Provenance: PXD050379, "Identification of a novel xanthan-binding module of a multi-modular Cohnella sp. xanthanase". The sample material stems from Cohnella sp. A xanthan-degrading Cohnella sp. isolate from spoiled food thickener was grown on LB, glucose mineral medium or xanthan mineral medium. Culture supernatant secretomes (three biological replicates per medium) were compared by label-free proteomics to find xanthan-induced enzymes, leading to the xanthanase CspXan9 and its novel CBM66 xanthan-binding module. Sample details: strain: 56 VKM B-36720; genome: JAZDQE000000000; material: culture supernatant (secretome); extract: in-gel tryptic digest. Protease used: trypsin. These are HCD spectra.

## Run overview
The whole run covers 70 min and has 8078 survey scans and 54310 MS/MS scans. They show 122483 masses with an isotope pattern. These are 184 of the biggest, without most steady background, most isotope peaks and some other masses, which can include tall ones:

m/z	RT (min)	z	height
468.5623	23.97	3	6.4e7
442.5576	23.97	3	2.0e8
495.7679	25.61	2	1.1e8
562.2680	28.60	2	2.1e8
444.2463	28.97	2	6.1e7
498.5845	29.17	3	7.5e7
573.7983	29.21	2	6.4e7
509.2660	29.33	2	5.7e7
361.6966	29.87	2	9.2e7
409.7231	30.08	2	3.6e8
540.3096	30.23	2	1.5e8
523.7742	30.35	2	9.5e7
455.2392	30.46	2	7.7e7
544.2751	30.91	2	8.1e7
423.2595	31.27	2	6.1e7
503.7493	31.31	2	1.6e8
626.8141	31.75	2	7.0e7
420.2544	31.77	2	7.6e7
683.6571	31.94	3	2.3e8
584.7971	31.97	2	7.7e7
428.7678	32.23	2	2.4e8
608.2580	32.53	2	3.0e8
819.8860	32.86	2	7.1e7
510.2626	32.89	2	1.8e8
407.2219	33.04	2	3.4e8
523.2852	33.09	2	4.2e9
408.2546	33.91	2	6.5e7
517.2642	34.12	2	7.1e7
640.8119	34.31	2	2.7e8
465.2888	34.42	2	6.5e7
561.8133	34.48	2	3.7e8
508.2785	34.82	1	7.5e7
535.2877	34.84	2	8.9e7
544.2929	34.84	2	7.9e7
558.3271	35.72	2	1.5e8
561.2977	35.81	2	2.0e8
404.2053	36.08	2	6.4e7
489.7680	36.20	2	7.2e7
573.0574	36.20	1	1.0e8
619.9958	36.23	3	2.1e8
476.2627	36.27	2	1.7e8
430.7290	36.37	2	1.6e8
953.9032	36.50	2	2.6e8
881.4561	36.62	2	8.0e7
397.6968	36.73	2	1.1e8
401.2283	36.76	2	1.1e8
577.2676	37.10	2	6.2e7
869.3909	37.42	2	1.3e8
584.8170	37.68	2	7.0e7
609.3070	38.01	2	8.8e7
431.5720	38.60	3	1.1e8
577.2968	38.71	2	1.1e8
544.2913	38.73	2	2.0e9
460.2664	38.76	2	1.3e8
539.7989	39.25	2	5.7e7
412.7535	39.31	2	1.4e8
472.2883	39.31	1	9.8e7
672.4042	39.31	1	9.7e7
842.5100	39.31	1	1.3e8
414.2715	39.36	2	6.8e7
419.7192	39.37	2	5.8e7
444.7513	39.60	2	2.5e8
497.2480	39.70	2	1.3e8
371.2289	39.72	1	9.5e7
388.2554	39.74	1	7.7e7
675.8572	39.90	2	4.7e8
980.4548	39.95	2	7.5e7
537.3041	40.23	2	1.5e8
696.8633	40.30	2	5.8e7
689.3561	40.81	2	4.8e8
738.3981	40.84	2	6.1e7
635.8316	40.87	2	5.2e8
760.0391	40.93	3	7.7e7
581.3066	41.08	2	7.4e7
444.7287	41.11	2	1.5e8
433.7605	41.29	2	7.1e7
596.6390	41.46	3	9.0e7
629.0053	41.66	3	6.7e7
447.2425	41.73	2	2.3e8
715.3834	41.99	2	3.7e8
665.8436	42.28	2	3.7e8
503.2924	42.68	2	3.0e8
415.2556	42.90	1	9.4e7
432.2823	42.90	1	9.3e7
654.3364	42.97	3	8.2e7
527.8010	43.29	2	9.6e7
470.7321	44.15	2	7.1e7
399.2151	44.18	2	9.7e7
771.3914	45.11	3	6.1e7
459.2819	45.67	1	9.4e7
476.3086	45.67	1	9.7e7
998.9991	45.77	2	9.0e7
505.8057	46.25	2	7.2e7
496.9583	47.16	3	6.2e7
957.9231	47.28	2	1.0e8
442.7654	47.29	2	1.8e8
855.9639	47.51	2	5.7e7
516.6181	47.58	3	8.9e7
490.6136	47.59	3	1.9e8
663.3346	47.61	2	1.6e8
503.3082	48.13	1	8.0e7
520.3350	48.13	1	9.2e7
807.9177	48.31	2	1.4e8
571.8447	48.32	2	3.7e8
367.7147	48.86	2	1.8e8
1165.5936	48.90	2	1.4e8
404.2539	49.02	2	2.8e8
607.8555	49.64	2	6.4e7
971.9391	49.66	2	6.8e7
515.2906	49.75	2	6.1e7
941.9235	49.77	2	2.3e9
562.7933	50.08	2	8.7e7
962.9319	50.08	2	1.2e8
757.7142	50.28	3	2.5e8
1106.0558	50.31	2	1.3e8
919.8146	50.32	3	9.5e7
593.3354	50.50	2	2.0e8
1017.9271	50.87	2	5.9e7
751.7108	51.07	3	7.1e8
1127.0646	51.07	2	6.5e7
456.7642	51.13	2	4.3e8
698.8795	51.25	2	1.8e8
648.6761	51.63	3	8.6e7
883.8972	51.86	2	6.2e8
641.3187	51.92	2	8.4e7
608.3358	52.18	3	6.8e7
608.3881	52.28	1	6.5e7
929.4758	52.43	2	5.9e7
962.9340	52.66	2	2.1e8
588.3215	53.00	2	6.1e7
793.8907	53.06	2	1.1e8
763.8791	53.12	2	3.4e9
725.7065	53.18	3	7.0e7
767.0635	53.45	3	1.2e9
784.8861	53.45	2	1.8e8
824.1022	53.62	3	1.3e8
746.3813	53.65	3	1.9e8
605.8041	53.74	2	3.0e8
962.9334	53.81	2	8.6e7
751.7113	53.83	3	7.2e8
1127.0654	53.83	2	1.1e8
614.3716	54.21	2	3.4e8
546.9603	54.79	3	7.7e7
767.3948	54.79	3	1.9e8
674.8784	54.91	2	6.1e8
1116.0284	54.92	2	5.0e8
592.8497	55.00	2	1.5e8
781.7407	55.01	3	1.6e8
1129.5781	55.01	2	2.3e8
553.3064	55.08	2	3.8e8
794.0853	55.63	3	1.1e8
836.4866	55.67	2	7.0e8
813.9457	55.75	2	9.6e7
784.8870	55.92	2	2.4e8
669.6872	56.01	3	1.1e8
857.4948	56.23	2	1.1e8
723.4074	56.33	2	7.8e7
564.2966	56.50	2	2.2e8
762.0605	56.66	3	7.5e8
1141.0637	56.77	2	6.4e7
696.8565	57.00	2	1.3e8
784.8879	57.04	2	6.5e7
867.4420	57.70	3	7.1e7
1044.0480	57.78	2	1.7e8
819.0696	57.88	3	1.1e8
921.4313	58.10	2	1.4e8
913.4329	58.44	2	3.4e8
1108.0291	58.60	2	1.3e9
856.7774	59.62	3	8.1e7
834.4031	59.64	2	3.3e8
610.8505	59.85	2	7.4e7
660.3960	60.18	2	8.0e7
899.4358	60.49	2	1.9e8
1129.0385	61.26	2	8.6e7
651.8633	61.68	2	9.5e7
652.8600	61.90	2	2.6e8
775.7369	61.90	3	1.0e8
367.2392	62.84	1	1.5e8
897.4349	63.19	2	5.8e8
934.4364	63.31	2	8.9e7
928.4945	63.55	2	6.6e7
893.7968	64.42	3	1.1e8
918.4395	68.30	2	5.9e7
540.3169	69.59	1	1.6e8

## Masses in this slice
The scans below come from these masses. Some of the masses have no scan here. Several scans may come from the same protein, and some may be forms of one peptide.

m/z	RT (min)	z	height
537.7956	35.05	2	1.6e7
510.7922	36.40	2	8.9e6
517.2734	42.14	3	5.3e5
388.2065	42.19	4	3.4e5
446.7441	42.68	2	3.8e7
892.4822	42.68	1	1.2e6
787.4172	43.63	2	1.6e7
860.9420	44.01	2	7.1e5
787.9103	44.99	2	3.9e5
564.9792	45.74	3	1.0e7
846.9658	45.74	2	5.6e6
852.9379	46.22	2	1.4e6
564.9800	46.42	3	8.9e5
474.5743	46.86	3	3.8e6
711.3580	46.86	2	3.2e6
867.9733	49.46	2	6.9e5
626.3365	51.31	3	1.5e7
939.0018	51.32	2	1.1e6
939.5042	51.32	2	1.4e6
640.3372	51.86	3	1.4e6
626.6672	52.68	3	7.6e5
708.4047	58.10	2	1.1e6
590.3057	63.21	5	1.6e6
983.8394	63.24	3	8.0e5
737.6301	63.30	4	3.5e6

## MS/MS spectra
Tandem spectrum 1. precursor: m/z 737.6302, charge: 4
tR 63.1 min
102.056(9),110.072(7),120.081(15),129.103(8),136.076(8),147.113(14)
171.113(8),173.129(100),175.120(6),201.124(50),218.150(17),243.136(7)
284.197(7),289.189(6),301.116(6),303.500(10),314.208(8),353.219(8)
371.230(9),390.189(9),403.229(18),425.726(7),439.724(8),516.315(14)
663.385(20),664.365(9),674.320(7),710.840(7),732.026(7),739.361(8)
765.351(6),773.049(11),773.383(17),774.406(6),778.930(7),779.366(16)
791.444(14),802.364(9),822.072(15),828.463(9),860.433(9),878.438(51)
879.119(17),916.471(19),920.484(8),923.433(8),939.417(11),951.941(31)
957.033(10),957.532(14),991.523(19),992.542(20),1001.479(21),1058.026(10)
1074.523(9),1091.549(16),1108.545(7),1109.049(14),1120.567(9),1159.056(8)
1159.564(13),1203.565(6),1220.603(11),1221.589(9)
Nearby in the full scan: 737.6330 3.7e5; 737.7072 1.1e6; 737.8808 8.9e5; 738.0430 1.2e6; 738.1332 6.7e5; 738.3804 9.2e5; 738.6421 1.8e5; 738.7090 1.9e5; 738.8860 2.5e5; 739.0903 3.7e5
Peaks accounted for: 147.113 y1 +K, 218.150 y2 +A, 802.364 y8, 939.417 y9 +H, 923.433 y17++, 951.941 y18++ +G, 1001.479 y19++ +V, 1058.026 y20++ +L, 1108.545 y21++ +T, 739.361 y21+++, 773.049 y22+++ +T, 822.072 y23+++ +F, 916.471 y26+++ +LGL, 201.124 b2 +SI, 314.208 b3 +L, 371.230 b4 +G, 129.103 y1-H2O, 353.219 b4-H2O, 173.129 a2, 243.136 internal-EL, 284.197 internal-ILG, 102.056 immonium E, 110.072 immonium H, 120.081 immonium F, 136.076 immonium Y, 773.383 y22+++ isotope, 1109.049 y21++ isotope
Best match: SILGLFTTLVGGHAYELHVHGPDADEAK, probability 0.99
Protein: HPr family phosphocarrier protein (KB449_15890, A0ABT6TI19, Cohnella hashimotonis)
Likely also present: LGEHNIDVLEGNEQFINAAK, 3+, precursor 737.71. Ions: 171.113 b2, 289.189 y3, 403.229 y4, 516.315 y5, 663.385 y6, 779.366 b7, 791.444 y7, 878.438 b8, 920.484 y8, 991.523 b9, 1091.549 y10, 1120.567 b10, 1220.603 y11

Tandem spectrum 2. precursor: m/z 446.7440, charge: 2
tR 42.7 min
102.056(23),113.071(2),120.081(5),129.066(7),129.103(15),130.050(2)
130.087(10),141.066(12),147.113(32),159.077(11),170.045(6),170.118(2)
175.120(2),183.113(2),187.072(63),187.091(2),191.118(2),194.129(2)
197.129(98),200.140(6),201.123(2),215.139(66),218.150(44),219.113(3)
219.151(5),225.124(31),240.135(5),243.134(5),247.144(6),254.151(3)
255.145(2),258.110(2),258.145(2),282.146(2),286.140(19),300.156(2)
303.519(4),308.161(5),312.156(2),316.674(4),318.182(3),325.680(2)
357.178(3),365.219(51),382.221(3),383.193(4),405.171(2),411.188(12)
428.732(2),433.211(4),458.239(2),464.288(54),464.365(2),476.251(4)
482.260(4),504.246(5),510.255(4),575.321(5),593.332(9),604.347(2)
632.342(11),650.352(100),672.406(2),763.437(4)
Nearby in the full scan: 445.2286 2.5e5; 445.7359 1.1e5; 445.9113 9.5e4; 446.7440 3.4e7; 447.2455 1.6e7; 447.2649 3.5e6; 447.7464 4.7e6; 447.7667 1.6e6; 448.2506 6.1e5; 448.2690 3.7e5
Peaks accounted for: 147.113 y1 +K, 218.150 y2 +A, 365.219 y3 +F, 464.288 y4 +V, 593.332 y5 +E, 650.352 y6 +G, 325.680 y6++, 763.437 y7 +L, 382.221 y7++, 243.134 b2 +EL, 300.156 b3 +G, 129.103 y1-H2O, 130.087 y1-NH3, 200.140 y2-H2O, 201.123 y2-NH3, 575.321 y5-H2O, 632.342 y6-H2O, 316.674 y6-H2O++, 225.124 b2-H2O, 282.146 b3-H2O, 411.188 b4-H2O, 510.255 b5-H2O, 102.056 a1, 215.139 a2, 159.077 internal-GE-CO, 187.072 internal-GE, 191.118 internal-FA-CO, 219.113 internal-FA, 219.151 internal-VF-CO, 247.144 internal-VF, 286.140 internal-GEV, 318.182 internal-VFA, 433.211 internal-GEVF, 120.081 immonium F
Best match: ELGEVFAK, probability 0.99
Protein: HPr family phosphocarrier protein (KB449_15890, A0ABT6TI19, Cohnella hashimotonis)

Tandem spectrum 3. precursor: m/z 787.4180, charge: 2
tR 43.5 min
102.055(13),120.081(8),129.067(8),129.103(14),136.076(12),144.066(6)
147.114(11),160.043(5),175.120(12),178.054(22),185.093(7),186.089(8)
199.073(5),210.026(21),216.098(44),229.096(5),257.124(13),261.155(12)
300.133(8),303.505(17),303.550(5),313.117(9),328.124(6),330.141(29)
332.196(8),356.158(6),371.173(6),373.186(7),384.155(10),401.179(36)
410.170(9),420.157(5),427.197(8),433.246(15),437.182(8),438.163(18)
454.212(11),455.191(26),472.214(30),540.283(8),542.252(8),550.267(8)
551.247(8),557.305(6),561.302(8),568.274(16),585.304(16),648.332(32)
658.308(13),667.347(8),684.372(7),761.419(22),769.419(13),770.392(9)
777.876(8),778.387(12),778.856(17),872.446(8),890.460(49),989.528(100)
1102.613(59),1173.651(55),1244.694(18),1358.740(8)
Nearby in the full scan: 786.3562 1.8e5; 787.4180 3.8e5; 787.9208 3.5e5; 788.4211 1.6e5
Peaks accounted for: 147.114 y1 +K, 261.155 y2 +N, 332.196 y3 +A, 433.246 y4 +T, 561.302 y5 +Q, 648.332 y6 +S, 761.419 y7 +L, 890.460 y8 +E, 989.528 y9 +V, 1102.613 y10 +I, 1173.651 y11 +A, 1244.694 y12 +A, 1358.740 y13 +N, 216.098 b2 +TN, 330.141 b3 +N, 401.179 b4 +A, 472.214 b5 +A, 585.304 b6 +I, 684.372 b7 +V, 129.103 y1-H2O, 872.446 y8-H2O, 199.073 b2-NH3, 313.117 b3-NH3, 384.155 b4-NH3, 454.212 b5-H2O, 455.191 b5-NH3, 568.274 b6-NH3, 667.347 b7-NH3, 373.186 a4, 557.305 a6, 186.089 internal-NA, 257.124 internal-NAA, 300.133 internal-NNA, 102.055 immonium E
Best match: TNNAAIVELSQTANK, probability 0.99
Protein: HPr family phosphocarrier protein (KB449_15890, A0ABT6TI19, Cohnella hashimotonis)

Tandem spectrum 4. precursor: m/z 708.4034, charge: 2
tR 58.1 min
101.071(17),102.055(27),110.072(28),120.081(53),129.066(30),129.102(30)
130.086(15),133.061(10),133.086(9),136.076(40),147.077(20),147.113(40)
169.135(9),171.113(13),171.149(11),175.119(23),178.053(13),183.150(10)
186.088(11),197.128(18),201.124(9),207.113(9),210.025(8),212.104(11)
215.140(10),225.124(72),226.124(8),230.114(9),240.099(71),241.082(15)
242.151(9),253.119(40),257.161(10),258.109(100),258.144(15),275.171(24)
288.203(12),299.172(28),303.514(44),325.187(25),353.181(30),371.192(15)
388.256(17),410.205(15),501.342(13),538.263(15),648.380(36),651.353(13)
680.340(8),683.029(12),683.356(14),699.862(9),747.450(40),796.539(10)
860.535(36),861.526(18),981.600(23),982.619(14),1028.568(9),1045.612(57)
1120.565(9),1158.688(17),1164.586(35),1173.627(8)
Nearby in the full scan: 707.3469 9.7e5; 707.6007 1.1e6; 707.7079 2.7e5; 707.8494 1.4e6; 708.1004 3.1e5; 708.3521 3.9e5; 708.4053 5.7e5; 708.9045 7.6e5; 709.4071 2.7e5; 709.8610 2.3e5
Peaks accounted for: 147.113 y1 +K, 275.171 y2 +Q, 388.256 y3 +L, 501.342 y4 +L, 648.380 y5 +M[Oxidation], 747.450 y6 +V, 860.535 y7 +L, 1045.612 y9 +GQ, 1158.688 y10 +I, 258.109 b2 +EQ, 371.192 b3 +I, 129.102 y1-H2O, 130.086 y1-NH3, 257.161 y2-H2O, 258.144 y2-NH3, 1028.568 y9-NH3, 240.099 b2-H2O, 241.082 b2-NH3, 353.181 b3-H2O, 410.205 b4-H2O, 538.263 b5-H2O, 651.353 b6-H2O, 102.055 a1, 230.114 a2, 171.113 internal-IG, 186.088 internal-GQ, 242.151 internal-QI, 299.172 internal-QIG, 101.071 immonium Q
Best match: EQIGQLVM[Oxidation]LLQK, probability 0.99
Protein: Phosphatidylglycerophosphatase A (DFP98_102257, A0A3D9KPA5, Cohnella phaseoli)

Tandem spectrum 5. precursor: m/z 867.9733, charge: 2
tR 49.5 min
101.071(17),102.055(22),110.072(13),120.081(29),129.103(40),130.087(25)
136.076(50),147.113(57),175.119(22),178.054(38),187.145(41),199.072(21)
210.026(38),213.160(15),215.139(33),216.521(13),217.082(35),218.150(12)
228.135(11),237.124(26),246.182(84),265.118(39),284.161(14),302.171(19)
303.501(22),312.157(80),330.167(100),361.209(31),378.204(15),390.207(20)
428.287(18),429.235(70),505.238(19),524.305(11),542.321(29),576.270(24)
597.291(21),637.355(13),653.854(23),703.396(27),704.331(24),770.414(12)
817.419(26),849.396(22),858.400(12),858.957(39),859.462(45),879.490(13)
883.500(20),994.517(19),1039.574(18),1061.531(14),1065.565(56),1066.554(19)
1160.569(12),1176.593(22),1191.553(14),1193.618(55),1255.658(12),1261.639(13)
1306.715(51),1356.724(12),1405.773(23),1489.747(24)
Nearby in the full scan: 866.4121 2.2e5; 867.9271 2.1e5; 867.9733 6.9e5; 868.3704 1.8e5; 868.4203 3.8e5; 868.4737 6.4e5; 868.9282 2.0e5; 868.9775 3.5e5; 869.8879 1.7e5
Peaks accounted for: 147.113 y1 +K, 246.182 y2 +V, 361.209 y3 +D, 637.355 y5 +YI, 879.490 y7 +NK, 994.517 y8 +D, 1065.565 y9 +A, 1193.618 y10 +Q, 1306.715 y11 +L, 653.854 y11++, 1405.773 y12 +V, 703.396 y12++, 217.082 b2 +[Acetyl]-SS, 330.167 b3 +I, 429.235 b4 +V, 542.321 b5 +L, 1261.639 b11, 1489.747 b13 +ID, 129.103 y1-H2O, 130.087 y1-NH3, 1176.593 y10-NH3, 199.072 b2-H2O, 312.157 b3-H2O, 524.305 b5-H2O, 1356.724 b12-H2O, 102.055 a1, 302.171 a3, 858.957 prec-H2O++, 859.462 prec-NH3++, 213.160 internal-IV, 101.071 immonium Q, 136.076 immonium Y
Best match: [Acetyl]-SSIVLQADNKYIDVK, probability 0.85
Protein: HPr family phosphocarrier protein (KB449_15890, A0ABT6TI19, Cohnella hashimotonis)

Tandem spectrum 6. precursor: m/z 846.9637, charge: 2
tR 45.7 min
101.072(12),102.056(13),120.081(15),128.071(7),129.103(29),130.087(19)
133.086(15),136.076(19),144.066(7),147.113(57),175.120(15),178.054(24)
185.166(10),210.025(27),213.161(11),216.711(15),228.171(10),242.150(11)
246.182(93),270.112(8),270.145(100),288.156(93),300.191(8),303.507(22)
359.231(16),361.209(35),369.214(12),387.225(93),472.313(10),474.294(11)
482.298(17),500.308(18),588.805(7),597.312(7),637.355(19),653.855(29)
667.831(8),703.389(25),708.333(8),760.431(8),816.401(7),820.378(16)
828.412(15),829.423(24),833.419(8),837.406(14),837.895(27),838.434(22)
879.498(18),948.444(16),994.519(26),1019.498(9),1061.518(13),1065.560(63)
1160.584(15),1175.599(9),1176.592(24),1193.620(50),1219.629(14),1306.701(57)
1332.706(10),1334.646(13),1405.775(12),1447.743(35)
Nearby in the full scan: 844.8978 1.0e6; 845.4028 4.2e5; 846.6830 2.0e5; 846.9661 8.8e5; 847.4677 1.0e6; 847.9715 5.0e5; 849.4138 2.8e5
Relative to scan 5, this peptide measures about 42.02 Da lighter. The peaks in common include scan 5's y7, y8, y9, y10, y11, y11++, y12 and y12++. Moved by the same mass: that scan's b3 to 288.156, b4 to 387.225, b5 to 500.308, b11 to 1219.629, b13 to 1447.743.
Peaks accounted for: 147.113 y1 +K, 246.182 y2 +V, 361.209 y3 +D, 474.294 y4 +I, 637.355 y5 +Y, 879.498 y7 +NK, 994.519 y8 +D, 1065.560 y9 +A, 1193.620 y10 +Q, 597.312 y10++, 1306.701 y11 +L, 653.855 y11++, 1405.775 y12 +V, 703.389 y12++, 288.156 b3 +SSI, 387.225 b4 +V, 500.308 b5 +L, 1219.629 b11, 1332.706 b12 +I, 1447.743 b13 +D, 129.103 y1-H2O, 130.087 y1-NH3, 228.171 y2-H2O, 1175.599 y10-H2O, 1176.592 y10-NH3, 588.805 y10-NH3++, 270.145 b3-H2O, 369.214 b4-H2O, 482.298 b5-H2O, 359.231 a4, 472.313 a5, 185.166 internal-IV-CO, 213.161 internal-IV, 242.150 internal-LQ, 300.191 internal-SIV, 101.072 immonium Q, 136.076 immonium Y
Best match: SSIVLQADNKYIDVK, probability 0.99
Protein: HPr family phosphocarrier protein (KB449_15890, A0ABT6TI19, Cohnella hashimotonis)

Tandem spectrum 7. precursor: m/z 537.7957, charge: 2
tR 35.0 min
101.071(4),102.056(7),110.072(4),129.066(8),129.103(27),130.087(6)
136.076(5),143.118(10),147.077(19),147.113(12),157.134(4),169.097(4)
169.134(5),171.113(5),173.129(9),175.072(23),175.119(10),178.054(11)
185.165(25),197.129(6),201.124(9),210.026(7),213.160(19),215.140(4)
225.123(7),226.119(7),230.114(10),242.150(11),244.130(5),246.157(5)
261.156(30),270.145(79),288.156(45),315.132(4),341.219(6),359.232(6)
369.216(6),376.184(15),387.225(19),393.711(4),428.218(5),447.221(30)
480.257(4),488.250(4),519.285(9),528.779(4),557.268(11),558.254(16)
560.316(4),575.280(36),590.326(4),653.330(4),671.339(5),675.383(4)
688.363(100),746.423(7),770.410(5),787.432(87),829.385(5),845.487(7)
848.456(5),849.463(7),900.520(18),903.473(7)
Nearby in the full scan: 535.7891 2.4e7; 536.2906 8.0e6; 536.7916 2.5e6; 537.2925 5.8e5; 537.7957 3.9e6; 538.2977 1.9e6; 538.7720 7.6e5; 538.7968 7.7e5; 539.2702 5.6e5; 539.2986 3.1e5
Relative to scan 6, the neutral mass is about 618.34 Da lighter. Shared peaks include that scan's b3, b4 and y1. Moved by the same mass: scan 6's y7 to 261.156 (y2 here), y8 to 376.184 (y3 here), y9 to 447.221 (y4 here), y10 to 575.280 (y5 here), y11 to 688.363 (y6 here).
Peaks accounted for: 147.113 y1 +K, 261.156 y2 +N, 376.184 y3 +D, 447.221 y4 +A, 575.280 y5 +Q, 688.363 y6 +L, 787.432 y7 +V, 900.520 y8 +I, 175.072 b2 +SS, 288.156 b3 +I, 387.225 b4 +V, 129.103 y1-H2O, 130.087 y1-NH3, 244.130 y2-NH3, 557.268 y5-H2O, 558.254 y5-NH3, 671.339 y6-NH3, 770.410 y7-NH3, 270.145 b3-H2O, 369.216 b4-H2O, 147.077 a2, 359.232 a4, 173.129 internal-SI-CO, 185.165 internal-IV-CO, 201.124 internal-SI, 213.160 internal-IV, 242.150 internal-LQ, 315.132 internal-QAD, 341.219 internal-VLQ, 428.218 internal-LQAD, 101.071 immonium Q
Best match: SSIVLQADNK, probability 0.99
Protein: HPr family phosphocarrier protein (KB449_15890, A0ABT6TI19, Cohnella hashimotonis)

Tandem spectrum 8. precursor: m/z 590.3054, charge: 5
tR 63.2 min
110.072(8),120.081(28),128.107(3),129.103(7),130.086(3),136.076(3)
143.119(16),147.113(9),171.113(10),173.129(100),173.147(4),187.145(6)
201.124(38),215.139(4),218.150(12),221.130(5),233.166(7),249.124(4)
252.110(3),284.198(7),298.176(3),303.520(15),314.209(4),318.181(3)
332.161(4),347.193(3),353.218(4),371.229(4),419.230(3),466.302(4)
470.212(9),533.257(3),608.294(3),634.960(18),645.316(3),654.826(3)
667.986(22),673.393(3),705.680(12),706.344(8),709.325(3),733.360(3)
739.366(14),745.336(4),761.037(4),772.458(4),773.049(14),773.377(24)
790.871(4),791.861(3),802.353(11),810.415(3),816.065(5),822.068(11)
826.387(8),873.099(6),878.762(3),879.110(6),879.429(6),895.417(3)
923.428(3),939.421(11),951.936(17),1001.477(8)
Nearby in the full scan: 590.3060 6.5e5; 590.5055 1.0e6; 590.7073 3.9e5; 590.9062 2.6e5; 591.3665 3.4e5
The same neutral mass as scan 1, in a different charge state and at about the same time. The peaks in common include that scan's y8, y9, y17++, y18++, y19++, y21+++, y22+++ and y23+++.
Peaks accounted for: 147.113 y1 +K, 218.150 y2 +A, 347.193 y3 +E, 533.257 y5 +AD, 745.336 y7 +PD, 802.353 y8 +G, 939.421 y9 +H, 470.212 y9++, 790.871 y14++, 826.387 y15++ +A, 923.428 y17++ +GH, 951.936 y18++ +G, 634.960 y18+++, 1001.477 y19++ +V, 667.986 y19+++, 705.680 y20+++ +L, 739.366 y21+++ +T, 773.049 y22+++ +T, 822.068 y23+++ +F, 878.762 y25+++ +GL, 201.124 b2 +SI, 314.209 b3 +L, 371.229 b4 +G, 129.103 y1-H2O, 130.086 y1-NH3, 353.218 b4-H2O, 466.302 b5-H2O, 173.129 a2, 143.119 internal-LG-CO, 171.113 internal-LG, 187.145 internal-TL-CO, 215.139 internal-TL, 221.130 internal-FT-CO, 249.124 internal-FT, 252.110 internal-GGH, 284.198 internal-ILG, 318.181 internal-GLF, 419.230 internal-GLFT, 110.072 immonium H, 120.081 immonium F, 136.076 immonium Y, 773.377 y22+++ isotope
Best match: SILGLFTTLVGGHAYELHVHGPDADEAK, probability 0.99
Protein: HPr family phosphocarrier protein (KB449_15890, A0ABT6TI19, Cohnella hashimotonis)

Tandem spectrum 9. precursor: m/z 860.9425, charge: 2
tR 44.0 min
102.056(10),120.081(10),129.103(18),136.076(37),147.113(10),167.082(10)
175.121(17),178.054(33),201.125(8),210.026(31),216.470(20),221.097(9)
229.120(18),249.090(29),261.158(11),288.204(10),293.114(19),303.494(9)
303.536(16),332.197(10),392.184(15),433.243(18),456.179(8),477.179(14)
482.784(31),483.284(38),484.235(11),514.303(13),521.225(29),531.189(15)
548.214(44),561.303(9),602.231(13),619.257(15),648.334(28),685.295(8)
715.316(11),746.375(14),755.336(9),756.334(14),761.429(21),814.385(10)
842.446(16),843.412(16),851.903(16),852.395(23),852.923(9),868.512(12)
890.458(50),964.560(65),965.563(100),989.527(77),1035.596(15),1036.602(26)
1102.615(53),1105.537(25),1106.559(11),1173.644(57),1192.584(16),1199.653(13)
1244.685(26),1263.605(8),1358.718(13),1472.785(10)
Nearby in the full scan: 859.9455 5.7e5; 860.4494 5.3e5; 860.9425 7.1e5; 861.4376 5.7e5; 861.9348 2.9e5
Compared with scan 3, the neutral mass is about 147.05 Da heavier. Recurring here: scan 3's y6, y7, y8, y9, y10, y11, y12 and y13. Moved by the same mass: scan 3's b3 to 477.179 (b4 here), b4 to 548.214 (b5 here), b5 to 619.257 (b6 here).
Peaks accounted for: 147.113 y1 +K, 261.158 y2 +N, 332.197 y3 +A, 433.243 y4 +T, 561.303 y5 +Q, 648.334 y6 +S, 761.429 y7 +L, 890.458 y8 +E, 989.527 y9 +V, 1102.615 y10 +I, 1173.644 y11 +A, 1244.685 y12 +A, 1358.718 y13 +N, 1472.785 y14 +N, 249.090 b2 +M[Oxidation]T, 477.179 b4 +NN, 548.214 b5 +A, 619.257 b6 +A, 129.103 y1-H2O, 531.189 b5-NH3, 602.231 b6-NH3, 715.316 b7-NH3, 814.385 b8-NH3, 221.097 a2, 201.125 internal-LS, 102.056 immonium E
Best match: M[Oxidation]TNNAAIVELSQTANK, probability 0.90
Protein: HPr family phosphocarrier protein (KB449_15890, A0ABT6TI19, Cohnella hashimotonis)
Likely also present: DIYEYAPPAGKPELR, 2+, precursor 859.95. Ions: 175.121 y1, 229.120 b2, 288.204 y2, 392.184 b3, 514.303 y4, 521.225 b4, 964.560 y9, 1035.596 y10

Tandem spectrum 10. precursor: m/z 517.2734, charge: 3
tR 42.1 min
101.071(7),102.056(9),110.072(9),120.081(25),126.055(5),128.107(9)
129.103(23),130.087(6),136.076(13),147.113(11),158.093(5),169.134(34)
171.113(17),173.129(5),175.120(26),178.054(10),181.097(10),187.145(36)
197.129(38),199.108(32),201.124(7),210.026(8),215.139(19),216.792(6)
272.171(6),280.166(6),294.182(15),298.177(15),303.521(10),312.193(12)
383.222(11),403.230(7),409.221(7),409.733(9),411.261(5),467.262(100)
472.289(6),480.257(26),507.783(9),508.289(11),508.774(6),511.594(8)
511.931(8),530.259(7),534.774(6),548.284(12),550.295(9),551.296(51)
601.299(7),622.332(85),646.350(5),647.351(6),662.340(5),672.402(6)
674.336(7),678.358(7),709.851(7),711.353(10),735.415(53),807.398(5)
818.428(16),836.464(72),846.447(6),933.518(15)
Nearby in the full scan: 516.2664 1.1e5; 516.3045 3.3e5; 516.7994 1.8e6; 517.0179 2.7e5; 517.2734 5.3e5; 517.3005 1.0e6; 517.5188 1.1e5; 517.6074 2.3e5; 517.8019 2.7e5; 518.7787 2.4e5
Peaks accounted for: 175.120 y1 +R, 403.230 y3 +LD, 550.295 y4 +F, 678.358 y5 +Q, 807.398 y6 +E, 711.353 y11++, 158.093 y1-NH3, 199.108 b2-NH3, 511.594 prec-NH3+++, 101.071 immonium Q, 102.056 immonium E, 120.081 immonium F, 511.931 prec-NH3+++ isotope
Best match: KSREEIEQFLDR, probability 0.99
Protein: Thioredoxin family protein (KB449_04785, A0ABT6TBQ5, Cohnella hashimotonis)

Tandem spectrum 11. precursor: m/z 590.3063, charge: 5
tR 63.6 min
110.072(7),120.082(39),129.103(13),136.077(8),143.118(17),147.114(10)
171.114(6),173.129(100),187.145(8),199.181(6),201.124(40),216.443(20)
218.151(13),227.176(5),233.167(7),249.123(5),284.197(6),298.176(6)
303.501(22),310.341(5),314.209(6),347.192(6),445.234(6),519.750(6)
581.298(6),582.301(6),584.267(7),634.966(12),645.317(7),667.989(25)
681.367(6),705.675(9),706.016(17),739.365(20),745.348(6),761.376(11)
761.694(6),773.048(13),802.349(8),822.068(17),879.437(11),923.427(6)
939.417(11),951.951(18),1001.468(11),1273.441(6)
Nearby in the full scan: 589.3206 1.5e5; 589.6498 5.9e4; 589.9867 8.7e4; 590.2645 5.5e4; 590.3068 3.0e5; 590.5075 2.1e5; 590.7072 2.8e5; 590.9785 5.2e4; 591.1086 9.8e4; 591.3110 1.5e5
Same neutral mass as scan 1, in a different charge state and at about the same time. Recurring here: scan 1's y8, y9, y17++, y18++, y19++, y21+++, y22+++ and y23+++.
Peaks accounted for: 147.114 y1 +K, 218.151 y2 +A, 347.192 y3 +E, 745.348 y7, 802.349 y8 +G, 939.417 y9 +H, 519.750 y10++ +V, 923.427 y17++, 951.951 y18++ +G, 634.966 y18+++, 1001.468 y19++ +V, 667.989 y19+++, 705.675 y20+++ +L, 739.365 y21+++ +T, 773.048 y22+++ +T, 822.068 y23+++ +F, 201.124 b2 +SI, 314.209 b3 +L, 129.103 y1-H2O, 173.129 a2, 143.118 internal-LG-CO, 171.114 internal-LG, 199.181 internal-IL-CO, 227.176 internal-IL, 249.123 internal-FT, 284.197 internal-ILG, 110.072 immonium H, 120.082 immonium F, 136.077 immonium Y, 706.016 y20+++ isotope
Best match: SILGLFTTLVGGHAYELHVHGPDADEAK, probability 0.99
Protein: HPr family phosphocarrier protein (KB449_15890, A0ABT6TI19, Cohnella hashimotonis)

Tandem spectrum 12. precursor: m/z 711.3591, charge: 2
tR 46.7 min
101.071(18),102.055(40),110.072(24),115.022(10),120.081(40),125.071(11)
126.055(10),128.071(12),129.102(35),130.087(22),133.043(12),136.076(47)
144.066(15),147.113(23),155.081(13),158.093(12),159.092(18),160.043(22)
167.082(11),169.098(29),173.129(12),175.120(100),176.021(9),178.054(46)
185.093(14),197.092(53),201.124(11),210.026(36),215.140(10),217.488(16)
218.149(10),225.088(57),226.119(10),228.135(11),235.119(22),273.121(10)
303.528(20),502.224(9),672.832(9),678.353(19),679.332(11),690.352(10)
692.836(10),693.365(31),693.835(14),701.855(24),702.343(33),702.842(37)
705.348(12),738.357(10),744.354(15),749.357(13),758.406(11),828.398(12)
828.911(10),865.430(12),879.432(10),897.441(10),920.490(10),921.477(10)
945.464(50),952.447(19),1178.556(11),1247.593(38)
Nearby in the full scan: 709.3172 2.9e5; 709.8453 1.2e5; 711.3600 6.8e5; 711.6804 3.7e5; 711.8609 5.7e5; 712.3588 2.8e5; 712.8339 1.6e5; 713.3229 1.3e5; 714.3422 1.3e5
Peaks accounted for: 175.120 y1 +R, 678.353 y5, 920.490 y7 +IE, 1178.556 y9 +EE, 502.224 b4, 744.354 b6 +IE, 1247.593 b10, 158.093 y1-NH3, 273.121 y2-NH3, 702.343 prec-H2O++, 702.842 prec-NH3++, 101.071 immonium Q, 102.055 immonium E, 120.081 immonium F
Best match: SREEIEQFLDR, probability 0.90
Protein: Thioredoxin family protein (KB449_04785, A0ABT6TBQ5, Cohnella hashimotonis)

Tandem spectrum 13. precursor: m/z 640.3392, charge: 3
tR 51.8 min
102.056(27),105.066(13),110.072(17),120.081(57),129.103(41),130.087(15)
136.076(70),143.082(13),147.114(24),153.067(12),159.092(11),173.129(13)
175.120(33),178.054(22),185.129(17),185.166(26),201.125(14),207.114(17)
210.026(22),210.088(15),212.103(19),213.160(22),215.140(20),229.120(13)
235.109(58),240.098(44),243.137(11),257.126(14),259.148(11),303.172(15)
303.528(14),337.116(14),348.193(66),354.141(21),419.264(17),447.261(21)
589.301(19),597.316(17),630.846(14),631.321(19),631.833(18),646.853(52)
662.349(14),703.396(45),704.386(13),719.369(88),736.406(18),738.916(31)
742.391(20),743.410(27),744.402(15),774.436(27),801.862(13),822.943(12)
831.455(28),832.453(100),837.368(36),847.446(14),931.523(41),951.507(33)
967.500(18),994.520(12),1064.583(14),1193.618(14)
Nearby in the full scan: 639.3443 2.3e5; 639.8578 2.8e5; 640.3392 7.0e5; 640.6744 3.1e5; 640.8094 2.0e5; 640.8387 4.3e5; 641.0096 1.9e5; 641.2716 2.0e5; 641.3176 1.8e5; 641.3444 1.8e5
Peaks accounted for: 175.120 y1 +R, 736.406 y6, 951.507 y8 +SQ, 1064.583 y9 +L, 1193.618 y10 +E, 597.316 y10++, 646.853 y11++ +V, 703.396 y12++ +I, 738.916 y13++ +A, 774.436 y14++ +A, 831.455 y15++ +N, 847.446 y7-NH3, 822.943 y15-NH3++, 240.098 b2-H2O, 354.141 b3-H2O, 257.126 internal-NAA, 102.056 immonium E, 120.081 immonium F
Best match: [Acetyl]-TNNAAIVELSQTANKFR, probability 0.99
Protein: HPr family phosphocarrier protein (KB449_15890, A0ABT6TI19, Cohnella hashimotonis)

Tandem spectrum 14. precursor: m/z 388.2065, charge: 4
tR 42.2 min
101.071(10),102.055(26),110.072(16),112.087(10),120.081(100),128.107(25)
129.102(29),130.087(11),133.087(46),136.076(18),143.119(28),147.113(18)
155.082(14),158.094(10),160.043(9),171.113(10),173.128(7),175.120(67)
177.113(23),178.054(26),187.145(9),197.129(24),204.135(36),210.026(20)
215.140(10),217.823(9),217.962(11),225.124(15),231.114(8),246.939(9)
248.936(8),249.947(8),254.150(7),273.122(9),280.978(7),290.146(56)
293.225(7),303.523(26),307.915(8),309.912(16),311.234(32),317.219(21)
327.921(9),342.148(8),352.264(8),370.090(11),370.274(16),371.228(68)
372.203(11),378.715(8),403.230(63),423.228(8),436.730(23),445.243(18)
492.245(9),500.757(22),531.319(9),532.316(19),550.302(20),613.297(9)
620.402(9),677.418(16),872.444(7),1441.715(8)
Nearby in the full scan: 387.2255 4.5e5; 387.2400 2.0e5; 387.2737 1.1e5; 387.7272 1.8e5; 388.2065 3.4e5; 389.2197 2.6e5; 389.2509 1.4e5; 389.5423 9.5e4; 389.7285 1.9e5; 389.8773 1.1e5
The same neutral mass as scan 10, at another charge and at about the same time. Shared peaks include that scan's y1, y3 and y4.
Peaks accounted for: 175.120 y1 +R, 290.146 y2 +D, 403.230 y3 +L, 550.302 y4 +F, 372.203 b6++, 872.444 b7 +E, 436.730 b7++, 500.757 b8++ +Q, 158.094 y1-NH3, 273.122 y2-NH3, 613.297 b5-NH3, 492.245 b8-NH3++, 101.071 immonium Q, 102.055 immonium E, 112.087 immonium R-NH3, 120.081 immonium F
Best match: KSREEIEQFLDR, probability 0.99
Protein: Thioredoxin family protein (KB449_04785, A0ABT6TBQ5, Cohnella hashimotonis)

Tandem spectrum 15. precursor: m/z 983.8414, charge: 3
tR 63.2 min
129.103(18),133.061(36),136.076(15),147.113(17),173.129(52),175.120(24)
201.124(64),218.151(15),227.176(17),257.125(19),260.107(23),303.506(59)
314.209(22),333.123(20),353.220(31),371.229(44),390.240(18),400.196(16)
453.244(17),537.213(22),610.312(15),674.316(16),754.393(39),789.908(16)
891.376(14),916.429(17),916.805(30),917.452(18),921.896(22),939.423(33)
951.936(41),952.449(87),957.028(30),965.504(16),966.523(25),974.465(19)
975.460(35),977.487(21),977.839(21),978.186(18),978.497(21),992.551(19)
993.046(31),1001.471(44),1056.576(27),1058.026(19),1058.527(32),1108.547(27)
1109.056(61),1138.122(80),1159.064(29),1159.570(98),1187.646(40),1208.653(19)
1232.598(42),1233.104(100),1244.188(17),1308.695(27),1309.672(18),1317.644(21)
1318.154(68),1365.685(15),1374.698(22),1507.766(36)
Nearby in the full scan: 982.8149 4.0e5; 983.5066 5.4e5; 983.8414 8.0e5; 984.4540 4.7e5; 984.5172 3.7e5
Peaks accounted for: 147.113 y1 +K, 218.151 y2 +A, 939.423 y9, 951.936 y18++, 1001.471 y19++ +V, 1058.026 y20++ +L, 1108.547 y21++ +T, 1159.064 y22++ +T, 1232.598 y23++ +F, 1317.644 y25++ +GL, 201.124 b2 +SI, 314.209 b3 +L, 371.229 b4 +G, 1365.685 b26++, 129.103 y1-H2O, 353.220 b4-H2O, 173.129 a2, 977.487 prec-NH3+++, 136.076 immonium Y, 1058.527 y20++ isotope, 1109.056 y21++ isotope, 1159.570 y22++ isotope, 1233.104 y23++ isotope, 1318.154 y25++ isotope
Best match: SILGLFTTLVGGHAYELHVHGPDADEAK isolated at M+2, probability 0.90
Protein: HPr family phosphocarrier protein (KB449_15890, A0ABT6TI19, Cohnella hashimotonis)

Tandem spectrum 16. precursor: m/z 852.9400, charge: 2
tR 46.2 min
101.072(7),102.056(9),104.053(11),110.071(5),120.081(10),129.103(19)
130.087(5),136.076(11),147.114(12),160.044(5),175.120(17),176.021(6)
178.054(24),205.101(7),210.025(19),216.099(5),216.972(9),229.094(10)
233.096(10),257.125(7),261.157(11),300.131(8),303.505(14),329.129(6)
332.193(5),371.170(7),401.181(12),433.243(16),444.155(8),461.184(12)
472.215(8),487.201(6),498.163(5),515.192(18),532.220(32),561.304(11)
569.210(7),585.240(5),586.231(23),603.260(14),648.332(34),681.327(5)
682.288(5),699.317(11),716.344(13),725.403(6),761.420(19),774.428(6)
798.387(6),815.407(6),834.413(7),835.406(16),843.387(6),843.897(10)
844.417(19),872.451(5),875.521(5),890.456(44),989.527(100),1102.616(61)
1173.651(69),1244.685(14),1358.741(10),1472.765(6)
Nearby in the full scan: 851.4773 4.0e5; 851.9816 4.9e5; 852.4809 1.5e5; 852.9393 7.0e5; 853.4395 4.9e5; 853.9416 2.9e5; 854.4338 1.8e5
Against scan 9, this peptide measures about 16.00 Da lighter. Recurring here: that scan's y7, y8, y9, y10, y11, y12, y13 and y14. Moved by the same mass: scan 9's b4 to 461.184, b5 to 532.220, b6 to 603.260.
Peaks accounted for: 147.114 y1 +K, 261.157 y2 +N, 332.193 y3 +A, 433.243 y4 +T, 561.304 y5 +Q, 648.332 y6 +S, 761.420 y7 +L, 890.456 y8 +E, 989.527 y9 +V, 1102.616 y10 +I, 1173.651 y11 +A, 1244.685 y12 +A, 1358.741 y13 +N, 1472.765 y14 +N, 233.096 b2 +MT, 461.184 b4 +NN, 532.220 b5 +A, 603.260 b6 +A, 716.344 b7 +I, 815.407 b8 +V, 129.103 y1-H2O, 130.087 y1-NH3, 872.451 y8-H2O, 329.129 b3-H2O, 444.155 b4-NH3, 515.192 b5-NH3, 585.240 b6-H2O, 586.231 b6-NH3, 699.317 b7-NH3, 798.387 b8-NH3, 205.101 a2, 844.417 prec-NH3++, 216.099 internal-TN, 229.094 internal-NN, 257.125 internal-NAA, 300.131 internal-NNA, 371.170 internal-NNAA, 401.181 internal-TNNA, 101.072 immonium Q, 102.056 immonium E, 104.053 immonium M
Best match: MTNNAAIVELSQTANK, probability 0.99
Protein: HPr family phosphocarrier protein (KB449_15890, A0ABT6TI19, Cohnella hashimotonis)

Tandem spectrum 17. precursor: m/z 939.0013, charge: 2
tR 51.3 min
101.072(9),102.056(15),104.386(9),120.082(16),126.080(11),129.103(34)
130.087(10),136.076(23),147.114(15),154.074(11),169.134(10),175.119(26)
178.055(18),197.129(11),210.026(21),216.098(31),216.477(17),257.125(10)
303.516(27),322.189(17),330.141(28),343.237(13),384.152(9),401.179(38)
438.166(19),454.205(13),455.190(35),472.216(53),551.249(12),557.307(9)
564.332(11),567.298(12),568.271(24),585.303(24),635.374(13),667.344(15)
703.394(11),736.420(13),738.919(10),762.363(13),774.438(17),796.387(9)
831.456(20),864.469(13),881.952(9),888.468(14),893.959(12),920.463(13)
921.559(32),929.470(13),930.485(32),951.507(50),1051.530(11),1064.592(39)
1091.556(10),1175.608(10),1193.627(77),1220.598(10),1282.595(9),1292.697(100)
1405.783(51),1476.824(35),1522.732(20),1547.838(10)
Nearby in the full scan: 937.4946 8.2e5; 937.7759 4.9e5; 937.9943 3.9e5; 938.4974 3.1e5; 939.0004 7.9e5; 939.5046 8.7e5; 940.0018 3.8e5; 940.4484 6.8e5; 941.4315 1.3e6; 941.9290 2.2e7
Against scan 13, this peptide measures about 42.01 Da lighter. Recurring here: that scan's y6, y8, y9, y10, y12++, y13++, y14++ and y15++.
Peaks accounted for: 175.119 y1 +R, 322.189 y2 +F, 564.332 y4 +NK, 635.374 y5 +A, 736.420 y6 +T, 864.469 y7 +Q, 951.507 y8 +S, 1064.592 y9 +L, 1193.627 y10 +E, 1292.697 y11 +V, 1405.783 y12 +I, 703.394 y12++, 1476.824 y13 +A, 738.919 y13++, 1547.838 y14 +A, 774.438 y14++, 831.456 y15++ +N, 888.468 y16++ +N, 216.098 b2 +TN, 330.141 b3 +N, 401.179 b4 +A, 472.216 b5 +A, 585.303 b6 +I, 1175.608 y10-H2O, 384.152 b4-NH3, 454.205 b5-H2O, 455.190 b5-NH3, 567.298 b6-H2O, 568.271 b6-NH3, 667.344 b7-NH3, 796.387 b8-NH3, 557.307 a6, 930.485 prec-NH3++, 257.125 internal-NAA, 101.072 immonium Q, 102.056 immonium E, 120.082 immonium F
Best match: TNNAAIVELSQTANKFR, probability 0.99
Protein: HPr family phosphocarrier protein (KB449_15890, A0ABT6TI19, Cohnella hashimotonis)

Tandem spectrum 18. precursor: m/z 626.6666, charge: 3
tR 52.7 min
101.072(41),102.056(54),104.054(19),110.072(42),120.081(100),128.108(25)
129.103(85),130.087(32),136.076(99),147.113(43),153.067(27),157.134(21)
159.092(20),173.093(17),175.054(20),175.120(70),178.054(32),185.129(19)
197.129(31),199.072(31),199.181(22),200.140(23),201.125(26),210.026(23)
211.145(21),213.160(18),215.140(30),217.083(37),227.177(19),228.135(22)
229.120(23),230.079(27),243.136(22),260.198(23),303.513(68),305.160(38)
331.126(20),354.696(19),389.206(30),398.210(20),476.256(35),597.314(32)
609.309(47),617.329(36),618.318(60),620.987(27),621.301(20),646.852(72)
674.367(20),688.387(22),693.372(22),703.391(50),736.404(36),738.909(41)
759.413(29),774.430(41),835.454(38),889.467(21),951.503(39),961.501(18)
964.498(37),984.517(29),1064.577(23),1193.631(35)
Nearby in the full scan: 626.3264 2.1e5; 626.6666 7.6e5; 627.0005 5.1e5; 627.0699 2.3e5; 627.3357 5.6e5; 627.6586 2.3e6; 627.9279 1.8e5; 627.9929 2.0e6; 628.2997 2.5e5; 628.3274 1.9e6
Relative to scan 17, the neutral mass is about 0.99 Da heavier. Shared peaks include that scan's y1, y6, y8, y9, y10, y12++, y13++ and y14++. Shifted by that mass: scan 17's b2 to 217.083, b3 to 331.126.
Peaks accounted for: 175.120 y1 +R, 736.404 y6, 951.503 y8 +SQ, 476.256 y8++, 1064.577 y9 +L, 1193.631 y10 +E, 597.314 y10++, 646.852 y11++ +V, 703.391 y12++ +I, 738.909 y13++ +A, 774.430 y14++ +A, 217.083 b2 +TN[Deamidated], 331.126 b3 +N, 305.160 y2-NH3, 199.072 b2-H2O, 620.987 prec-NH3+++, 101.072 immonium Q, 102.056 immonium E, 120.081 immonium F
Best match: TN[Deamidated]NAAIVELSQTANKFR, probability 0.95
Protein: HPr family phosphocarrier protein (KB449_15890, A0ABT6TI19, Cohnella hashimotonis)

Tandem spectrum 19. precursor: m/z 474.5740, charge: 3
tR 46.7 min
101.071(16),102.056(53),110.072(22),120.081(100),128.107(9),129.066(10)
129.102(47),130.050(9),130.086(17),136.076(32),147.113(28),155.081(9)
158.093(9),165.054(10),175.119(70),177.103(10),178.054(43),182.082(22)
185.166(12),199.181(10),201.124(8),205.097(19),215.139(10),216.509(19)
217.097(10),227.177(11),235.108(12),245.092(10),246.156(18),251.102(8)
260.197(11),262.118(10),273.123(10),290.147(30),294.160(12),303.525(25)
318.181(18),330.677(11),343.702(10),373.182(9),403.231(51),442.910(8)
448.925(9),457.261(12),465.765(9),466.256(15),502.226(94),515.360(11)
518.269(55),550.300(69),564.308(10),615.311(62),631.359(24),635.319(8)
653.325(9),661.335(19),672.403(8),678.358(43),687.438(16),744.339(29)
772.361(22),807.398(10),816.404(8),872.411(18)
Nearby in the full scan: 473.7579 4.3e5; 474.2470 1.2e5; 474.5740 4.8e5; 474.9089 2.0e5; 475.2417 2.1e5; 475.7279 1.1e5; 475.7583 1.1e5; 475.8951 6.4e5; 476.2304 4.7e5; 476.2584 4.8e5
Same neutral mass as scan 12, at another charge and at about the same time. The peaks in common include scan 12's b4, y1 and y5.
Peaks accounted for: 175.119 y1 +R, 290.147 y2 +D, 403.231 y3 +L, 550.300 y4 +F, 678.358 y5 +Q, 807.398 y6 +E, 373.182 b3 +SRE, 502.226 b4 +E, 615.311 b5 +I, 872.411 b7 +EQ, 158.093 y1-NH3, 273.123 y2-NH3, 661.335 y5-NH3, 330.677 y5-H2O++, 101.071 immonium Q, 102.056 immonium E, 120.081 immonium F
Best match: SREEIEQFLDR, probability 0.99
Protein: Thioredoxin family protein (KB449_04785, A0ABT6TBQ5, Cohnella hashimotonis)

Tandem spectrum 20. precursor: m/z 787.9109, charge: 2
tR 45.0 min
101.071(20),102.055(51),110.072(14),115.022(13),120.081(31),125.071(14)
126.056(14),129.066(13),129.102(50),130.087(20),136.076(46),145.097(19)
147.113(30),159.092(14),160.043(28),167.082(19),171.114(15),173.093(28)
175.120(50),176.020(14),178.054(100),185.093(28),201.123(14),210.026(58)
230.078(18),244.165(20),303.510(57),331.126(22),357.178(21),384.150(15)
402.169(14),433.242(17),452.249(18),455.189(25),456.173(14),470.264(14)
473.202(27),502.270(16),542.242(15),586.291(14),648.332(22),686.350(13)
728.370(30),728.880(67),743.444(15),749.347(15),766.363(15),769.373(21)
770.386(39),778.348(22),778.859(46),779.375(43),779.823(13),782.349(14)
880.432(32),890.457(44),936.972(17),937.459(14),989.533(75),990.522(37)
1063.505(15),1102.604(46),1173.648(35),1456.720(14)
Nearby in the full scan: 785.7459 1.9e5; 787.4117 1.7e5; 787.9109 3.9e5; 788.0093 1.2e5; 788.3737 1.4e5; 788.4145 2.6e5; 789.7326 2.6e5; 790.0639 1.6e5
Compared with scan 3, this peptide measures about 0.99 Da heavier. Shared peaks include that scan's y1, y4, y6, y8, y9, y10 and y11. Shifted by that mass: that scan's b3 to 331.126, b4 to 402.169, b5 to 473.202, b6 to 586.291.
Peaks accounted for: 147.113 y1 +K, 433.242 y4 +TAN, 648.332 y6 +SQ, 890.457 y8 +EL, 989.533 y9 +V, 1102.604 y10 +I, 1173.648 y11 +A, 331.126 b3 +TN[Deamidated]N, 402.169 b4 +A, 473.202 b5 +A, 586.291 b6 +I, 129.102 y1-H2O, 130.087 y1-NH3, 1456.720 y14-NH3, 728.370 y14-H2O++, 728.880 y14-NH3++, 384.150 b4-H2O, 455.189 b5-H2O, 456.173 b5-NH3, 101.071 immonium Q, 102.055 immonium E
Best match: TN[Deamidated]NAAIVELSQTANK, probability 0.80; alternatively TNN[Deamidated]AAIVELSQTANK, probability 0.20
Protein: HPr family phosphocarrier protein (KB449_15890, A0ABT6TI19, Cohnella hashimotonis)

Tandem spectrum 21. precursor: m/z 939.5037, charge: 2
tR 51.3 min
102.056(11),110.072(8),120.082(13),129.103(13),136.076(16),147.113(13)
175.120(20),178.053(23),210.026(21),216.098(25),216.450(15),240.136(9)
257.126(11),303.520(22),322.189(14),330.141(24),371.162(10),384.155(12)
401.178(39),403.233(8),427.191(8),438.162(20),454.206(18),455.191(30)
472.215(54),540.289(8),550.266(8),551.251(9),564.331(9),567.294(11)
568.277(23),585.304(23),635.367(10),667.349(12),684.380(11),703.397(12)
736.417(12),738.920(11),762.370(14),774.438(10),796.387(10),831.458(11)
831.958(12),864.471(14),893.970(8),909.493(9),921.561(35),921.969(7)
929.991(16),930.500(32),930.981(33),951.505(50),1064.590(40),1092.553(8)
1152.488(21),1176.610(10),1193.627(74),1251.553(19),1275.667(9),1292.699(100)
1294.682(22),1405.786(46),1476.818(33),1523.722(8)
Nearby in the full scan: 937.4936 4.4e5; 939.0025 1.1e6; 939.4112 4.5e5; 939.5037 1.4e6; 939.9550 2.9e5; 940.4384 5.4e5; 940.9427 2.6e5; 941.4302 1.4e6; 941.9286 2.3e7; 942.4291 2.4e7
Peaks accounted for: 175.120 y1 +R, 322.189 y2 +F, 564.331 y4 +NK, 635.367 y5 +A, 736.417 y6 +T, 864.471 y7 +Q, 951.505 y8 +S, 1064.590 y9 +L, 1193.627 y10 +E, 1292.699 y11 +V, 1405.786 y12 +I, 703.397 y12++, 1476.818 y13 +A, 738.920 y13++, 774.438 y14++ +A, 831.458 y15++ +N, 216.098 b2 +TN, 330.141 b3 +N, 401.178 b4 +A, 472.215 b5 +A, 585.304 b6 +I, 684.380 b7 +V, 1176.610 y10-NH3, 1275.667 y11-NH3, 384.155 b4-NH3, 454.206 b5-H2O, 455.191 b5-NH3, 567.294 b6-H2O, 568.277 b6-NH3, 667.349 b7-NH3, 796.387 b8-NH3, 929.991 prec-H2O++, 930.500 prec-NH3++, 257.126 internal-NAA, 102.056 immonium E, 120.082 immonium F, 831.958 y15++ isotope
Best match: TNNAAIVELSQTANKFR isolated at M+1, probability 0.99
Protein: HPr family phosphocarrier protein (KB449_15890, A0ABT6TI19, Cohnella hashimotonis)

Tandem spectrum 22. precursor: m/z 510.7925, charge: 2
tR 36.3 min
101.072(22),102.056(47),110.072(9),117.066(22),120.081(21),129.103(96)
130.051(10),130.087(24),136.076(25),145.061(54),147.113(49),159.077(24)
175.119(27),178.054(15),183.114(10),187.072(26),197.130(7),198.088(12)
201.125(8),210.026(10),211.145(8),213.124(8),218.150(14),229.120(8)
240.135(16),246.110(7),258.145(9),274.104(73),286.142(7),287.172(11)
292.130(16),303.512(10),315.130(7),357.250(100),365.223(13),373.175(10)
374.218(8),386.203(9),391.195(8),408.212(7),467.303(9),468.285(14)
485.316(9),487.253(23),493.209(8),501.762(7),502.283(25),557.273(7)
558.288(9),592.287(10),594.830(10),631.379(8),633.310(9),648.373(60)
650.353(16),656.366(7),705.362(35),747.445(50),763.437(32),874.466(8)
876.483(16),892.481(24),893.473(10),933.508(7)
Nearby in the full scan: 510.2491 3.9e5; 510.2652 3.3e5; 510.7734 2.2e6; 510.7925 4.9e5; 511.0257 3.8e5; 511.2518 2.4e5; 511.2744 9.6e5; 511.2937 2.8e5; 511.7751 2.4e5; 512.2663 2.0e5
Compared with scan 2, the neutral mass is about 128.10 Da heavier. Recurring here: that scan's y1, y2, y3, y6 and y7.
Peaks accounted for: 147.113 y1 +K, 218.150 y2 +A, 365.223 y3 +F, 650.353 y6 +GEV, 763.437 y7 +L, 892.481 y8 +E, 258.145 b2 +KE, 656.366 b6, 874.466 b8 +FA, 129.103 y1-H2O, 130.087 y1-NH3, 201.125 y2-NH3, 240.135 b2-H2O, 502.283 prec-NH3++, 286.142 internal-GEV, 102.056 immonium E, 120.081 immonium F
Best match: KELGEVFAK, probability 0.99
Protein: HPr family phosphocarrier protein (KB449_15890, A0ABT6TI19, Cohnella hashimotonis)

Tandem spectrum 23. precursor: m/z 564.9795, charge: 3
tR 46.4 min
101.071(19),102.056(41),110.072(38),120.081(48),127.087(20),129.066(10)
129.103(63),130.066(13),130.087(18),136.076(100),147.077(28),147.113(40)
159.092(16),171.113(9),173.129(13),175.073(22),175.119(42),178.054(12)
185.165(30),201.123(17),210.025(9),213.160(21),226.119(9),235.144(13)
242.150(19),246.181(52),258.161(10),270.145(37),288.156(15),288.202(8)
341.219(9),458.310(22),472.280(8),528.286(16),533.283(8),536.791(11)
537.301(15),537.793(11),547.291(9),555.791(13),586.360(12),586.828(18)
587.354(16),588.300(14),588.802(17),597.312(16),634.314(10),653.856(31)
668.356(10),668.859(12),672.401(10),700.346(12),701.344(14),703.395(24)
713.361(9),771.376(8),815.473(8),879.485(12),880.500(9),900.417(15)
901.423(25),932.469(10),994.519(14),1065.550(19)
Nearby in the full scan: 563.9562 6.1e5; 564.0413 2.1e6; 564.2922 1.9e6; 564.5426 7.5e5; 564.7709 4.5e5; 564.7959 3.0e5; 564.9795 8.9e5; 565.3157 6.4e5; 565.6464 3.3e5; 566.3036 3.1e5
Same neutral mass as scan 6, at another charge. Shared peaks include scan 6's y1, y2, y7, y8, y9, y10++, y11++ and y12++.
Peaks accounted for: 147.113 y1 +K, 246.181 y2 +V, 879.485 y7, 994.519 y8 +D, 1065.550 y9 +A, 533.283 y9++, 597.312 y10++ +Q, 653.856 y11++ +L, 703.395 y12++ +V, 175.073 b2 +SS, 288.156 b3 +I, 129.103 y1-H2O, 130.087 y1-NH3, 588.300 y10-H2O++, 588.802 y10-NH3++, 270.145 b3-H2O, 147.077 a2, 341.219 internal-VLQ, 101.071 immonium Q, 136.076 immonium Y
Best match: SSIVLQADNKYIDVK, probability 0.99
Protein: HPr family phosphocarrier protein (KB449_15890, A0ABT6TI19, Cohnella hashimotonis)

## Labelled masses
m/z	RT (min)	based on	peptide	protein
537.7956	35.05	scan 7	SSIVLQADNK	HPr family phosphocarrier protein (A0ABT6TI19)
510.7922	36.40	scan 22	KELGEVFAK	HPr family phosphocarrier protein (A0ABT6TI19)
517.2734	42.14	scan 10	KSREEIEQFLDR	Thioredoxin family protein (A0ABT6TBQ5)
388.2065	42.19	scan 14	KSREEIEQFLDR	Thioredoxin family protein (A0ABT6TBQ5)
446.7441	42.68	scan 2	ELGEVFAK	HPr family phosphocarrier protein (A0ABT6TI19)
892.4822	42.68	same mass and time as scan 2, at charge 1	ELGEVFAK	HPr family phosphocarrier protein (A0ABT6TI19)
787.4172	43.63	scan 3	TNNAAIVELSQTANK	HPr family phosphocarrier protein (A0ABT6TI19)
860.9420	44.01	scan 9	M[Oxidation]TNNAAIVELSQTANK	HPr family phosphocarrier protein (A0ABT6TI19)
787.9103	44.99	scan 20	TN[Deamidated]NAAIVELSQTANK (site uncertain)	HPr family phosphocarrier protein (A0ABT6TI19)
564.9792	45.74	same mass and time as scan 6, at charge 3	SSIVLQADNKYIDVK	HPr family phosphocarrier protein (A0ABT6TI19)
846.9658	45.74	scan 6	SSIVLQADNKYIDVK	HPr family phosphocarrier protein (A0ABT6TI19)
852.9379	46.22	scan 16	MTNNAAIVELSQTANK	HPr family phosphocarrier protein (A0ABT6TI19)
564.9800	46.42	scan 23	SSIVLQADNKYIDVK	HPr family phosphocarrier protein (A0ABT6TI19)
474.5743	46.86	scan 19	SREEIEQFLDR	Thioredoxin family protein (A0ABT6TBQ5)
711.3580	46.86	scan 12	SREEIEQFLDR	Thioredoxin family protein (A0ABT6TBQ5)
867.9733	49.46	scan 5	[Acetyl]-SSIVLQADNKYIDVK	HPr family phosphocarrier protein (A0ABT6TI19)
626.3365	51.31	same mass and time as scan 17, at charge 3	TNNAAIVELSQTANKFR	HPr family phosphocarrier protein (A0ABT6TI19)
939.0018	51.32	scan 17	TNNAAIVELSQTANKFR	HPr family phosphocarrier protein (A0ABT6TI19)
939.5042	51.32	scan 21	TNNAAIVELSQTANKFR isolated at M+1	HPr family phosphocarrier protein (A0ABT6TI19)
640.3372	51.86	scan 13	[Acetyl]-TNNAAIVELSQTANKFR	HPr family phosphocarrier protein (A0ABT6TI19)
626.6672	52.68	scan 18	TN[Deamidated]NAAIVELSQTANKFR	HPr family phosphocarrier protein (A0ABT6TI19)
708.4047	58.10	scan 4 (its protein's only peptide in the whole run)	EQIGQLVM[Oxidation]LLQK	Phosphatidylglycerophosphatase A (A0A3D9KPA5) (rests on one peptide)
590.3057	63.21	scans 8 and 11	SILGLFTTLVGGHAYELHVHGPDADEAK	HPr family phosphocarrier protein (A0ABT6TI19)
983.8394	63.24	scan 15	SILGLFTTLVGGHAYELHVHGPDADEAK isolated at M+2	HPr family phosphocarrier protein (A0ABT6TI19)
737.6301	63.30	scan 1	SILGLFTTLVGGHAYELHVHGPDADEAK	HPr family phosphocarrier protein (A0ABT6TI19)

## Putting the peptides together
- Scans 1, 2, 3, 5, 6, 7, 8, 9, 11, 13, 15, 16, 17, 18, 20, 21, 22 and 23: 8 peptides of HPr family phosphocarrier protein (KB449_15890, A0ABT6TI19, Cohnella hashimotonis). These scans cover residues 1-70 of its 79 residues.
- Scans 10, 12, 14 and 19: 2 peptides of Thioredoxin family protein (KB449_04785, A0ABT6TBQ5, Cohnella hashimotonis). These scans cover residues 93-104 of its 116 residues.